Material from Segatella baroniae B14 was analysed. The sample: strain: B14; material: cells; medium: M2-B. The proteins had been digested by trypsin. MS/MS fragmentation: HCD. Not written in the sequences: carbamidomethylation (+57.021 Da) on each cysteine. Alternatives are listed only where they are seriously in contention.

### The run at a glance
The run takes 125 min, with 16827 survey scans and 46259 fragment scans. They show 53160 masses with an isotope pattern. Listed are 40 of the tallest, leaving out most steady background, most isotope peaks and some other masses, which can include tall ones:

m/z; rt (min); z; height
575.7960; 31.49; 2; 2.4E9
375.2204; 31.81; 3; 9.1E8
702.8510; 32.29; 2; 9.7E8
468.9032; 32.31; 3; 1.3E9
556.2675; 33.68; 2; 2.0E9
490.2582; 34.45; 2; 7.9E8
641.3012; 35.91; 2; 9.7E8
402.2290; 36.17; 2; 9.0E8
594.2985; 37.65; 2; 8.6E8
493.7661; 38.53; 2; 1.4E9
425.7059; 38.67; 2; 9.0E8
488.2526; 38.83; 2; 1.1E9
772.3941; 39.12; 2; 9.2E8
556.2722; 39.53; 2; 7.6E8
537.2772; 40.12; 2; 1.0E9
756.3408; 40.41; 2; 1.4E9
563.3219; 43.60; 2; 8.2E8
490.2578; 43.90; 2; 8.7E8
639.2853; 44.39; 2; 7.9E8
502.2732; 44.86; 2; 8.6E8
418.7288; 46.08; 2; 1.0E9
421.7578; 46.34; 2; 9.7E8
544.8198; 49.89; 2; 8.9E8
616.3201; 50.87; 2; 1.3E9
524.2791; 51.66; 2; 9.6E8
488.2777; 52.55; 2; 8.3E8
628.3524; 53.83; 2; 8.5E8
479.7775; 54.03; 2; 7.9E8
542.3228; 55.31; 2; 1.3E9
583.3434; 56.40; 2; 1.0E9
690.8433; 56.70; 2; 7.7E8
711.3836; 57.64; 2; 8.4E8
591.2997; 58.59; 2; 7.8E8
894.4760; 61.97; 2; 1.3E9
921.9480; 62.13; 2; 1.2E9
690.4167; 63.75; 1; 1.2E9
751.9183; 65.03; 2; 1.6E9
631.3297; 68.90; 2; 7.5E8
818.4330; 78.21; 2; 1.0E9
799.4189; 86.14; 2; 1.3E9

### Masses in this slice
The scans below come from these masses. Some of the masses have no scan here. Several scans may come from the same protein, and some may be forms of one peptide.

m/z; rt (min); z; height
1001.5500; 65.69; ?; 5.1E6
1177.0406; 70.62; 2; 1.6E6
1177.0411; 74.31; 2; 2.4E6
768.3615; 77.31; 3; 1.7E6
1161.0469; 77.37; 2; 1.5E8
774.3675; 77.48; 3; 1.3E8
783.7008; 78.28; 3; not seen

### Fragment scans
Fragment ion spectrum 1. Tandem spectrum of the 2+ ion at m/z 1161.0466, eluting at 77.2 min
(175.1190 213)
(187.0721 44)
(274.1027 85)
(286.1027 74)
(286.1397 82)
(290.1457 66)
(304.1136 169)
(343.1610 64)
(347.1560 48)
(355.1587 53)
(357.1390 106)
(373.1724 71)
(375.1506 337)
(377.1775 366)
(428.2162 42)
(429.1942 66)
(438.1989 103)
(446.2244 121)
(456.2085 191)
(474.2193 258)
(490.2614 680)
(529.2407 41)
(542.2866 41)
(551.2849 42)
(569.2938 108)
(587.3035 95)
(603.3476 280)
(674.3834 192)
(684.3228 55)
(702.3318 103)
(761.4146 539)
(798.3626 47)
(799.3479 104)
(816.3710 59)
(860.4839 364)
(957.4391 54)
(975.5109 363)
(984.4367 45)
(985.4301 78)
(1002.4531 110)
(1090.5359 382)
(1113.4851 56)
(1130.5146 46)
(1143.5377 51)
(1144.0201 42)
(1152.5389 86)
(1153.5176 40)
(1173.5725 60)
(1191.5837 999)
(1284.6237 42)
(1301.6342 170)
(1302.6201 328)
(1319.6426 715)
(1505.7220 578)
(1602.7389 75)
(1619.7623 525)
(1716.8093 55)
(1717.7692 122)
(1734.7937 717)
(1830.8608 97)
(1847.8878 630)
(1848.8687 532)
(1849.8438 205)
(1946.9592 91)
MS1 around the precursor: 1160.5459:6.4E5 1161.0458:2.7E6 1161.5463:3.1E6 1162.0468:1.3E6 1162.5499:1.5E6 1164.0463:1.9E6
Top hit: TSDAVLDNWQTDDVSAILSDR - 99%
Source protein: Outer membrane protein (PBR_0332, D8DXY3, Segatella baroniae)
What each peak is:
(175.1190 213) y1+
(187.0721 44) int. DA
(274.1027 85) int. SDA
(286.1027 74) b3-H2O+
(286.1397 82) int. DAV
(290.1457 66) y2+
(304.1136 169) b3+
(343.1610 64) int. LDN
(347.1560 48) a4+
(355.1587 53) ?
(357.1390 106) b4-H2O+
(373.1724 71) int. SDAV
(375.1506 337) b4+
(377.1775 366) y3+
(428.2162 42) ?
(429.1942 66) ?
(438.1989 103) ?
(446.2244 121) a5+
(456.2085 191) b5-H2O+
(474.2193 258) b5+
(490.2614 680) y4+
(529.2407 41) int. LDNW
(542.2866 41) ?
(551.2849 42) ?
(569.2938 108) b6-H2O+
(587.3035 95) b6+
(603.3476 280) y5+
(674.3834 192) y6+
(684.3228 55) b7-H2O+
(702.3318 103) b7+
(761.4146 539) y7+
(798.3626 47) b8-H2O+
(799.3479 104) b8-NH3+
(816.3710 59) b8+
(860.4839 364) y8+
(957.4391 54) ?
(975.5109 363) y9+
(984.4367 45) b9-H2O+
(985.4301 78) b9-NH3+
(1002.4531 110) b9+
(1090.5359 382) y10+
(1113.4851 56) b10-NH3+
(1130.5146 46) b10+
(1143.5377 51) ?
(1144.0201 42) ?
(1152.5389 86) prec-NH3++
(1153.5176 40) ?
(1173.5725 60) y11-H2O+
(1191.5837 999) y11+
(1284.6237 42) ?
(1301.6342 170) y12-H2O+
(1302.6201 328) y12-NH3+
(1319.6426 715) y12+
(1505.7220 578) y13+
(1602.7389 75) y14-NH3+
(1619.7623 525) y14+
(1716.8093 55) ?
(1717.7692 122) y15-NH3+
(1734.7937 717) y15+
(1830.8608 97) y16-NH3+
(1847.8878 630) y16+
(1848.8687 532) ?
(1849.8438 205) ?
(1946.9592 91) y17+

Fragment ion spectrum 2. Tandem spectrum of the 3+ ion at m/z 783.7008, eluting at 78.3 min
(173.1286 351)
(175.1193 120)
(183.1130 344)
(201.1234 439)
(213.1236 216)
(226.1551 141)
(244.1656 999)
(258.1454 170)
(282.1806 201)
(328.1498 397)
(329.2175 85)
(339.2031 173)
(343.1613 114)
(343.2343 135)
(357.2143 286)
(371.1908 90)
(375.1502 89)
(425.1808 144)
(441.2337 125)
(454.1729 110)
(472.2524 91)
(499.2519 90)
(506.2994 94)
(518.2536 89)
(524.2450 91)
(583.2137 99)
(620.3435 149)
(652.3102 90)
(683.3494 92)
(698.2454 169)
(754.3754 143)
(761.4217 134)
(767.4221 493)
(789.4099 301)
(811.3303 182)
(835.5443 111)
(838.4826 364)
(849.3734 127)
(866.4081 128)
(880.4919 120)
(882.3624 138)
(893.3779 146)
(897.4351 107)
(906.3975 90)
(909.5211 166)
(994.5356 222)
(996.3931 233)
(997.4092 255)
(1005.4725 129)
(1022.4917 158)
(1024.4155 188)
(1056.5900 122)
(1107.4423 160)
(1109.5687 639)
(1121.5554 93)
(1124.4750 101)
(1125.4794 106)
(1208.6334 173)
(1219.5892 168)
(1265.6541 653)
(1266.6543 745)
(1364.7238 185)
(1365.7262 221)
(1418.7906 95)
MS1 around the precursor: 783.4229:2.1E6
Top hit: TSDAVLDNWQTDDVSAILS[Formyl]DR - 30% or something else - 70%
Source protein: Outer membrane protein (PBR_0332, D8DXY3, Segatella baroniae), if the peptide is right
What each peak is:
(173.1286 351) ?
(175.1193 120) y1+
(183.1130 344) ?
(201.1234 439) ?
(213.1236 216) ?
(226.1551 141) ?
(244.1656 999) ?
(258.1454 170) ?
(282.1806 201) ?
(328.1498 397) ?
(329.2175 85) ?
(339.2031 173) ?
(343.1613 114) ?
(343.2343 135) ?
(357.2143 286) ?
(371.1908 90) ?
(375.1502 89) b4+
(425.1808 144) ?
(441.2337 125) ?
(454.1729 110) ?
(472.2524 91) ?
(499.2519 90) ?
(506.2994 94) ?
(518.2536 89) y4+
(524.2450 91) ?
(583.2137 99) ?
(620.3435 149) ?
(652.3102 90) ?
(683.3494 92) ?
(698.2454 169) ?
(754.3754 143) ?
(761.4217 134) ?
(767.4221 493) ?
(789.4099 301) y7+
(811.3303 182) ?
(835.5443 111) ?
(838.4826 364) ?
(849.3734 127) ?
(866.4081 128) ?
(880.4919 120) ?
(882.3624 138) ?
(893.3779 146) ?
(897.4351 107) ?
(906.3975 90) ?
(909.5211 166) ?
(994.5356 222) ?
(996.3931 233) ?
(997.4092 255) ?
(1005.4725 129) ?
(1022.4917 158) ?
(1024.4155 188) ?
(1056.5900 122) ?
(1107.4423 160) ?
(1109.5687 639) ?
(1121.5554 93) ?
(1124.4750 101) ?
(1125.4794 106) ?
(1208.6334 173) ?
(1219.5892 168) y11+
(1265.6541 653) ?
(1266.6543 745) ?
(1364.7238 185) ?
(1365.7262 221) ?
(1418.7906 95) ?

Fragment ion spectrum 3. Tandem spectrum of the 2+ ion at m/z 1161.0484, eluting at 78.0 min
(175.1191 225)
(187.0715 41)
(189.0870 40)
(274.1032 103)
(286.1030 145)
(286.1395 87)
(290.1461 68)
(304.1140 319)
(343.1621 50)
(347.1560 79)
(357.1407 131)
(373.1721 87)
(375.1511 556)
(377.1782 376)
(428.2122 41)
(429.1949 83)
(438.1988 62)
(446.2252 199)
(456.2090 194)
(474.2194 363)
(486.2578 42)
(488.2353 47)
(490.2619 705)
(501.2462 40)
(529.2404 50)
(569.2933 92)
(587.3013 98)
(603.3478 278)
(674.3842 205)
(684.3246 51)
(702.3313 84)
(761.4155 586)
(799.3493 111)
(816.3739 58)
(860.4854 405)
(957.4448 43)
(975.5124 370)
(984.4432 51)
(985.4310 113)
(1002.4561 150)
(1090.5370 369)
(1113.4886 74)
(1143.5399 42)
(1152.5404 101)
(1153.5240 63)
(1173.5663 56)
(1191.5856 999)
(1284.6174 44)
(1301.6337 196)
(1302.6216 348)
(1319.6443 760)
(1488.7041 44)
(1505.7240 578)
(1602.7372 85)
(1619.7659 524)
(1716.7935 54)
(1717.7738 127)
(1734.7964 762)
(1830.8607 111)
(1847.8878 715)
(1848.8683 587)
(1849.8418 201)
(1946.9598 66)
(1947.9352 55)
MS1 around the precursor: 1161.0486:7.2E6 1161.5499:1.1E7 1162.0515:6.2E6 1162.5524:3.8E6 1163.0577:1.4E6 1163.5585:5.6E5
The same precursor as scan 1. The peaks in common include that scan's y10+, y11+, y12+, y13+, y14+, y15+, y16+ and y17+.
Top hit: TSDAVLDNWQTDDVSAILSDR - 99%
Source protein: Outer membrane protein (PBR_0332, D8DXY3, Segatella baroniae)
What each peak is:
(175.1191 225) y1+
(187.0715 41) int. DA
(189.0870 40) b2+
(274.1032 103) int. SDA
(286.1030 145) b3-H2O+
(286.1395 87) int. DAV
(290.1461 68) y2+
(304.1140 319) b3+
(343.1621 50) int. LDN
(347.1560 79) a4+
(357.1407 131) b4-H2O+
(373.1721 87) int. SDAV
(375.1511 556) b4+
(377.1782 376) y3+
(428.2122 41) ?
(429.1949 83) ?
(438.1988 62) ?
(446.2252 199) a5+
(456.2090 194) b5-H2O+
(474.2194 363) b5+
(486.2578 42) ?
(488.2353 47) ?
(490.2619 705) y4+
(501.2462 40) ?
(529.2404 50) int. LDNW
(569.2933 92) b6-H2O+
(587.3013 98) b6+
(603.3478 278) y5+
(674.3842 205) y6+
(684.3246 51) b7-H2O+
(702.3313 84) b7+
(761.4155 586) y7+
(799.3493 111) b8-NH3+
(816.3739 58) b8+
(860.4854 405) y8+
(957.4448 43) ?
(975.5124 370) y9+
(984.4432 51) b9-H2O+
(985.4310 113) b9-NH3+
(1002.4561 150) b9+
(1090.5370 369) y10+
(1113.4886 74) b10-NH3+
(1143.5399 42) ?
(1152.5404 101) prec-NH3++
(1153.5240 63) ?
(1173.5663 56) y11-H2O+
(1191.5856 999) y11+
(1284.6174 44) ?
(1301.6337 196) y12-H2O+
(1302.6216 348) y12-NH3+
(1319.6443 760) y12+
(1488.7041 44) y13-NH3+
(1505.7240 578) y13+
(1602.7372 85) y14-NH3+
(1619.7659 524) y14+
(1716.7935 54) y15-H2O+
(1717.7738 127) y15-NH3+
(1734.7964 762) y15+
(1830.8607 111) y16-NH3+
(1847.8878 715) y16+
(1848.8683 587) ?
(1849.8418 201) ?
(1946.9598 66) y17+
(1947.9352 55) ?

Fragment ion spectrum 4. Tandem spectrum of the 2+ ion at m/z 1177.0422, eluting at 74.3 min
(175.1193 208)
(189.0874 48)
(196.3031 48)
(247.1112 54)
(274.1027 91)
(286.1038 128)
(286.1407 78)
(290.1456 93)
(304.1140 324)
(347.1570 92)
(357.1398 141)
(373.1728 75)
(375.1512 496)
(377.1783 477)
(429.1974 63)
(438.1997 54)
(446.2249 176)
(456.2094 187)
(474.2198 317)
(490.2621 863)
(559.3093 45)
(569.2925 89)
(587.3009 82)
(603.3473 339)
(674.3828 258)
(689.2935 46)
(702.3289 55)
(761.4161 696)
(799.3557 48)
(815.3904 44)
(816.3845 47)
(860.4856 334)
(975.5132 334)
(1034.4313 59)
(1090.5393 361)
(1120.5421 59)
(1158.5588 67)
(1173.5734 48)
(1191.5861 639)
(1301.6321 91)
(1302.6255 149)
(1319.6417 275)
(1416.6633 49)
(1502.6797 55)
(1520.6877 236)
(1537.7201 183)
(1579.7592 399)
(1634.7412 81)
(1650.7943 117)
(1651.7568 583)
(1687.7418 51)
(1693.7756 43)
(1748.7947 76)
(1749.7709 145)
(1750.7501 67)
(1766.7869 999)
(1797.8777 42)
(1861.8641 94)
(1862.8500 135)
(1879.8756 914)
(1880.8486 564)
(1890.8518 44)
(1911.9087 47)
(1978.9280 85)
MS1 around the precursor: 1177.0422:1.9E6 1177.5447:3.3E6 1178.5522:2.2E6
Compared with scan 3, the neutral mass is about 31.99 Da heavier. Shared peaks include scan 3's y5+, y6+, y7+, y8+, y9+, y10+, y11+ and y12+. Shifted by that mass: scan 3's y13+ to 1537.7201, y14+ to 1651.7568, y15+ to 1766.7869, y16+ to 1879.8756, y17+ to 1978.9280.
Top hit: TSDAVLDNW[Dioxidation]QTDDVSAILSDR - 90%
Source protein: Outer membrane protein (PBR_0332, D8DXY3, Segatella baroniae)
What each peak is:
(175.1193 208) y1+
(189.0874 48) b2+
(196.3031 48) ?
(247.1112 54) ?
(274.1027 91) int. SDA
(286.1038 128) b3-H2O+
(286.1407 78) int. DAV
(290.1456 93) y2+
(304.1140 324) b3+
(347.1570 92) a4+
(357.1398 141) b4-H2O+
(373.1728 75) int. SDAV
(375.1512 496) b4+
(377.1783 477) y3+
(429.1974 63) ?
(438.1997 54) ?
(446.2249 176) a5+
(456.2094 187) b5-H2O+
(474.2198 317) b5+
(490.2621 863) y4+
(559.3093 45) a6+
(569.2925 89) b6-H2O+
(587.3009 82) b6+
(603.3473 339) y5+
(674.3828 258) y6+
(689.2935 46) ?
(702.3289 55) b7+
(761.4161 696) y7+
(799.3557 48) b8-NH3+
(815.3904 44) ?
(816.3845 47) ?
(860.4856 334) y8+
(975.5132 334) y9+
(1034.4313 59) ?
(1090.5393 361) y10+
(1120.5421 59) ?
(1158.5588 67) ?
(1173.5734 48) y11-H2O+
(1191.5861 639) y11+
(1301.6321 91) y12-H2O+
(1302.6255 149) y12-NH3+
(1319.6417 275) y12+
(1416.6633 49) ?
(1502.6797 55) ?
(1520.6877 236) y13-NH3+
(1537.7201 183) y13+
(1579.7592 399) ?
(1634.7412 81) y14-NH3+
(1650.7943 117) ?
(1651.7568 583) y14+
(1687.7418 51) ?
(1693.7756 43) ?
(1748.7947 76) ?
(1749.7709 145) y15-NH3+
(1750.7501 67) b16+
(1766.7869 999) y15+
(1797.8777 42) ?
(1861.8641 94) y16-H2O+
(1862.8500 135) y16-NH3+
(1879.8756 914) y16+
(1880.8486 564) ?
(1890.8518 44) ?
(1911.9087 47) ?
(1978.9280 85) y17+

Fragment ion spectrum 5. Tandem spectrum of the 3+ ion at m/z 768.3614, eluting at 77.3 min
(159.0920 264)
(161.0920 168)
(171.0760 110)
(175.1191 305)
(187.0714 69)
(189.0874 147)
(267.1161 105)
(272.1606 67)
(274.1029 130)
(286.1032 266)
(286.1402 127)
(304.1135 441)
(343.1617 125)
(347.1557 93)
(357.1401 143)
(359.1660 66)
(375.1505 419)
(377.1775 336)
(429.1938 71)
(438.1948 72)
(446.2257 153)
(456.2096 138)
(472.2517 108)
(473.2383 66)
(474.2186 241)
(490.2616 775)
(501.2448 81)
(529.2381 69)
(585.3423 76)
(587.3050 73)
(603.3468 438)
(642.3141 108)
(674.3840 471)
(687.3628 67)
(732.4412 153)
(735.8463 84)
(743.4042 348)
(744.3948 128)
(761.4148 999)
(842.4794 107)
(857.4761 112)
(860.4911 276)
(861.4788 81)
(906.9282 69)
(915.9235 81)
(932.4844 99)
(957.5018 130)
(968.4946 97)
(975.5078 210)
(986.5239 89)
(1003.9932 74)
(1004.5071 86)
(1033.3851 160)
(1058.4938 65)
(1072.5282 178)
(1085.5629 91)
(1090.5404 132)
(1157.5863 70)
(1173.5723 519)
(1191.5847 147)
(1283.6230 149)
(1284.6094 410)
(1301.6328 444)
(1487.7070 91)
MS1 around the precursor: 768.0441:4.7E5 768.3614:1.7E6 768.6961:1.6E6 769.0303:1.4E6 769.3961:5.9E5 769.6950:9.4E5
Top hit: unknown

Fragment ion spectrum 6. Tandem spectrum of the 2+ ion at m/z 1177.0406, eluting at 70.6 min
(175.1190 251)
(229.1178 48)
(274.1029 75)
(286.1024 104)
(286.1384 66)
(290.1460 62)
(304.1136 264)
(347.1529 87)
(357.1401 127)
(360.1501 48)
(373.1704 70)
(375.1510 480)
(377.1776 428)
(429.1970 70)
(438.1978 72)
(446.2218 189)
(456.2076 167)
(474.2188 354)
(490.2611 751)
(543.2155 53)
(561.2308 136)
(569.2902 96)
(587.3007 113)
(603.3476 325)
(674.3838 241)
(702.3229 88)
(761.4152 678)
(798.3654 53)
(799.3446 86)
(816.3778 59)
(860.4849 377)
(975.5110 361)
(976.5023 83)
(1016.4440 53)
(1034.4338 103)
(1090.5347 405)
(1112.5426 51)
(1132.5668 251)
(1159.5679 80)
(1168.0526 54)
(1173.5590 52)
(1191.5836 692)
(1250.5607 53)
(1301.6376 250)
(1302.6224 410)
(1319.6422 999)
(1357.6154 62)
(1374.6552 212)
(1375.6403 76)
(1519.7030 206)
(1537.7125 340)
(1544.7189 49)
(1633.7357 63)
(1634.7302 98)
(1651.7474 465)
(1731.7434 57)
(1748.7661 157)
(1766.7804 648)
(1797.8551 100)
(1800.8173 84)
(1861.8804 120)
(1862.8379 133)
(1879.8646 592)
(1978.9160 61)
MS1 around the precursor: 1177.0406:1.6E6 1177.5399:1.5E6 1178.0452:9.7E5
The same precursor as scan 4, but 4 min earlier. The peaks in common include scan 4's y10+, y11+, y12+, y13+, y14+, y15+, y16+ and y17+.
Top hit: TSDAVLDNW[Dioxidation]QTDDVSAILSDR - 90%
Source protein: Outer membrane protein (PBR_0332, D8DXY3, Segatella baroniae)
What each peak is:
(175.1190 251) y1+
(229.1178 48) int. LD
(274.1029 75) int. SDA
(286.1024 104) b3-H2O+
(286.1384 66) int. DAV
(290.1460 62) y2+
(304.1136 264) b3+
(347.1529 87) a4+
(357.1401 127) b4-H2O+
(360.1501 48) y3-NH3+
(373.1704 70) int. SDAV
(375.1510 480) b4+
(377.1776 428) y3+
(429.1970 70) ?
(438.1978 72) ?
(446.2218 189) a5+
(456.2076 167) b5-H2O+
(474.2188 354) b5+
(490.2611 751) y4+
(543.2155 53) ?
(561.2308 136) int. LDNW[Dioxidation]
(569.2902 96) b6-H2O+
(587.3007 113) b6+
(603.3476 325) y5+
(674.3838 241) y6+
(702.3229 88) b7+
(761.4152 678) y7+
(798.3654 53) b8-H2O+
(799.3446 86) b8-NH3+
(816.3778 59) b8+
(860.4849 377) y8+
(975.5110 361) y9+
(976.5023 83) ?
(1016.4440 53) ?
(1034.4338 103) b9+
(1090.5347 405) y10+
(1112.5426 51) ?
(1132.5668 251) ?
(1159.5679 80) ?
(1168.0526 54) ?
(1173.5590 52) ?
(1191.5836 692) y11+
(1250.5607 53) ?
(1301.6376 250) y12-H2O+
(1302.6224 410) y12-NH3+
(1319.6422 999) y12+
(1357.6154 62) ?
(1374.6552 212) ?
(1375.6403 76) ?
(1519.7030 206) y13-H2O+
(1537.7125 340) y13+
(1544.7189 49) ?
(1633.7357 63) y14-H2O+
(1634.7302 98) y14-NH3+
(1651.7474 465) y14+
(1731.7434 57) ?
(1748.7661 157) y15-H2O+
(1766.7804 648) y15+
(1797.8551 100) ?
(1800.8173 84) ?
(1861.8804 120) ?
(1862.8379 133) y16-NH3+
(1879.8646 592) y16+
(1978.9160 61) y17+

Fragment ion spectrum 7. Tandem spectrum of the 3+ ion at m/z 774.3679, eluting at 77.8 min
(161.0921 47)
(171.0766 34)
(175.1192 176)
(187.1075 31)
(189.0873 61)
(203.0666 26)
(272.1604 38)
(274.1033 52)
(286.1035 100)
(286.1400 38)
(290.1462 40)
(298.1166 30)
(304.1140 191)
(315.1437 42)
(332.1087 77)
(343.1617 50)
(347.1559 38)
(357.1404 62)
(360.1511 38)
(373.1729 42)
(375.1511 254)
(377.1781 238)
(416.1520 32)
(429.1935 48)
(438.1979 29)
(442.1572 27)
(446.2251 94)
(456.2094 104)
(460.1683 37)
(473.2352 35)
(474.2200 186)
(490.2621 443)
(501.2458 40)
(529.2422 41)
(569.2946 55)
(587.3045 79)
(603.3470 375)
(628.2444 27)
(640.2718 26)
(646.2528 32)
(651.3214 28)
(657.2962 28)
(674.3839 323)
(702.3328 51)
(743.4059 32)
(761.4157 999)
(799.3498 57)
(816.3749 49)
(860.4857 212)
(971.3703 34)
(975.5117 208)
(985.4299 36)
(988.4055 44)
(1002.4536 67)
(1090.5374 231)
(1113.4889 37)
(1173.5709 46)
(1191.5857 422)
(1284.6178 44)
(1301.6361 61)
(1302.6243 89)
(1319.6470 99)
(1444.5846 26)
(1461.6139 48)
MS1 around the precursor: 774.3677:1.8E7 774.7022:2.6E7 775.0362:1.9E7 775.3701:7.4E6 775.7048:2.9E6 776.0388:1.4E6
The same neutral mass as scan 3, at another charge and at about the same time. Shared peaks include that scan's y5+, y6+, y7+, y8+, y9+, y10+, y11+ and y12+.
Top hit: TSDAVLDNWQTDDVSAILSDR - 99%
Source protein: Outer membrane protein (PBR_0332, D8DXY3, Segatella baroniae)
What each peak is:
(161.0921 47) a2+
(171.0766 34) b2-H2O+
(175.1192 176) y1+
(187.1075 31) int. VS
(189.0873 61) b2+
(203.0666 26) int. SD
(272.1604 38) int. SAI
(274.1033 52) int. SDA
(286.1035 100) b3-H2O+
(286.1400 38) int. DAV
(290.1462 40) y2+
(298.1166 30) ?
(304.1140 191) b3+
(315.1437 42) int. WQ
(332.1087 77) int. TDD
(343.1617 50) int. LDN
(347.1559 38) a4+
(357.1404 62) b4-H2O+
(360.1511 38) y3-NH3+
(373.1729 42) int. SDAV
(375.1511 254) b4+
(377.1781 238) y3+
(416.1520 32) ?
(429.1935 48) ?
(438.1979 29) ?
(442.1572 27) ?
(446.2251 94) a5+
(456.2094 104) b5-H2O+
(460.1683 37) int. QTDD
(473.2352 35) y4-NH3+
(474.2200 186) b5+
(490.2621 443) y4+
(501.2458 40) ?
(529.2422 41) int. LDNW
(569.2946 55) b6-H2O+
(587.3045 79) b6+
(603.3470 375) y5+
(628.2444 27) ?
(640.2718 26) ?
(646.2528 32) ?
(651.3214 28) y12-H2O++
(657.2962 28) ?
(674.3839 323) y6+
(702.3328 51) b7+
(743.4059 32) y7-H2O+
(761.4157 999) y7+
(799.3498 57) b8-NH3+
(816.3749 49) b8+
(860.4857 212) y8+
(971.3703 34) ?
(975.5117 208) y9+
(985.4299 36) b9-NH3+
(988.4055 44) ?
(1002.4536 67) b9+
(1090.5374 231) y10+
(1113.4889 37) b10-NH3+
(1173.5709 46) y11-H2O+
(1191.5857 422) y11+
(1284.6178 44) ?
(1301.6361 61) y12-H2O+
(1302.6243 89) y12-NH3+
(1319.6470 99) y12+
(1444.5846 26) b13-NH3+
(1461.6139 48) b13+

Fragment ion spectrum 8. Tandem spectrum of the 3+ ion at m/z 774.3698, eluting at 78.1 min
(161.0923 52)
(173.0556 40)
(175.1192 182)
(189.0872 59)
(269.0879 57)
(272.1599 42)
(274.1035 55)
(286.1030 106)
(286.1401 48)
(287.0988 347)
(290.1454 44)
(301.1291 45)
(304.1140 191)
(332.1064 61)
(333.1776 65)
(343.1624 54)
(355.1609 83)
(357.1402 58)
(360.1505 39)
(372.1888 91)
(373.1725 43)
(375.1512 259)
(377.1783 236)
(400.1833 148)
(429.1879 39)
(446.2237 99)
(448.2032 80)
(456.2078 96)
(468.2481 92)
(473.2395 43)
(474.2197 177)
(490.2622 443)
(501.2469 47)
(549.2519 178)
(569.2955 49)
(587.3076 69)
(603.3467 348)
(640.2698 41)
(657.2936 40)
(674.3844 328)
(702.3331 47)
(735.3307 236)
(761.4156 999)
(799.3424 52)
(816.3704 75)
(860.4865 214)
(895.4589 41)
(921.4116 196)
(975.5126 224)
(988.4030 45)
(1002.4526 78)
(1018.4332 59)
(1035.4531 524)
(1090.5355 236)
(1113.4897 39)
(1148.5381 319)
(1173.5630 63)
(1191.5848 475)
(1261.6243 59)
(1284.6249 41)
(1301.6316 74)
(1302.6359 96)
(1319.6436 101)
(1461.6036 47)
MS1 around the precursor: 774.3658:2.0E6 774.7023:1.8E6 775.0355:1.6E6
Same neutral mass as scan 3, at another charge and at about the same time. The peaks in common include that scan's y5+, y6+, y7+, y8+, y9+, y10+, y11+ and y12+.
Top hit: TSDAVLDNWQTDDVSAILSDR - 99%
Source protein: Outer membrane protein (PBR_0332, D8DXY3, Segatella baroniae)
What each peak is:
(161.0923 52) a2+
(173.0556 40) ?
(175.1192 182) y1+
(189.0872 59) b2+
(269.0879 57) ?
(272.1599 42) int. SAI
(274.1035 55) int. SDA
(286.1030 106) b3-H2O+
(286.1401 48) int. DAV
(287.0988 347) ?
(290.1454 44) y2+
(301.1291 45) int. NW
(304.1140 191) b3+
(332.1064 61) int. TDD
(333.1776 65) ?
(343.1624 54) int. LDN
(355.1609 83) ?
(357.1402 58) b4-H2O+
(360.1505 39) y3-NH3+
(372.1888 91) ?
(373.1725 43) int. SDAV
(375.1512 259) b4+
(377.1783 236) y3+
(400.1833 148) ?
(429.1879 39) int. NWQ
(446.2237 99) a5+
(448.2032 80) ?
(456.2078 96) b5-H2O+
(468.2481 92) ?
(473.2395 43) y4-NH3+
(474.2197 177) b5+
(490.2622 443) y4+
(501.2469 47) ?
(549.2519 178) ?
(569.2955 49) b6-H2O+
(587.3076 69) b6+
(603.3467 348) y5+
(640.2698 41) ?
(657.2936 40) ?
(674.3844 328) y6+
(702.3331 47) b7+
(735.3307 236) ?
(761.4156 999) y7+
(799.3424 52) b8-NH3+
(816.3704 75) b8+
(860.4865 214) y8+
(895.4589 41) ?
(921.4116 196) ?
(975.5126 224) y9+
(988.4030 45) ?
(1002.4526 78) b9+
(1018.4332 59) ?
(1035.4531 524) ?
(1090.5355 236) y10+
(1113.4897 39) b10-NH3+
(1148.5381 319) ?
(1173.5630 63) ?
(1191.5848 475) y11+
(1261.6243 59) ?
(1284.6249 41) ?
(1301.6316 74) y12-H2O+
(1302.6359 96) y12-H2O+ isotope
(1319.6436 101) y12+
(1461.6036 47) b13+

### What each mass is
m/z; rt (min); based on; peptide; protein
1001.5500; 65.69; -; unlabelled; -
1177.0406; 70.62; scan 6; TSDAVLDNW[Dioxidation]QTDDVSAILSDR; Outer membrane protein (D8DXY3)
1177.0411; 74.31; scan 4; TSDAVLDNW[Dioxidation]QTDDVSAILSDR; Outer membrane protein (D8DXY3)
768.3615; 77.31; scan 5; unlabelled; -
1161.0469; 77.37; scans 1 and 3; TSDAVLDNWQTDDVSAILSDR; Outer membrane protein (D8DXY3)
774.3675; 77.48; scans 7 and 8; TSDAVLDNWQTDDVSAILSDR; Outer membrane protein (D8DXY3)
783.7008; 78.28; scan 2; TSDAVLDNWQTDDVSAILS[Formyl]DR (only a guess); Outer membrane protein (D8DXY3), if the peptide is right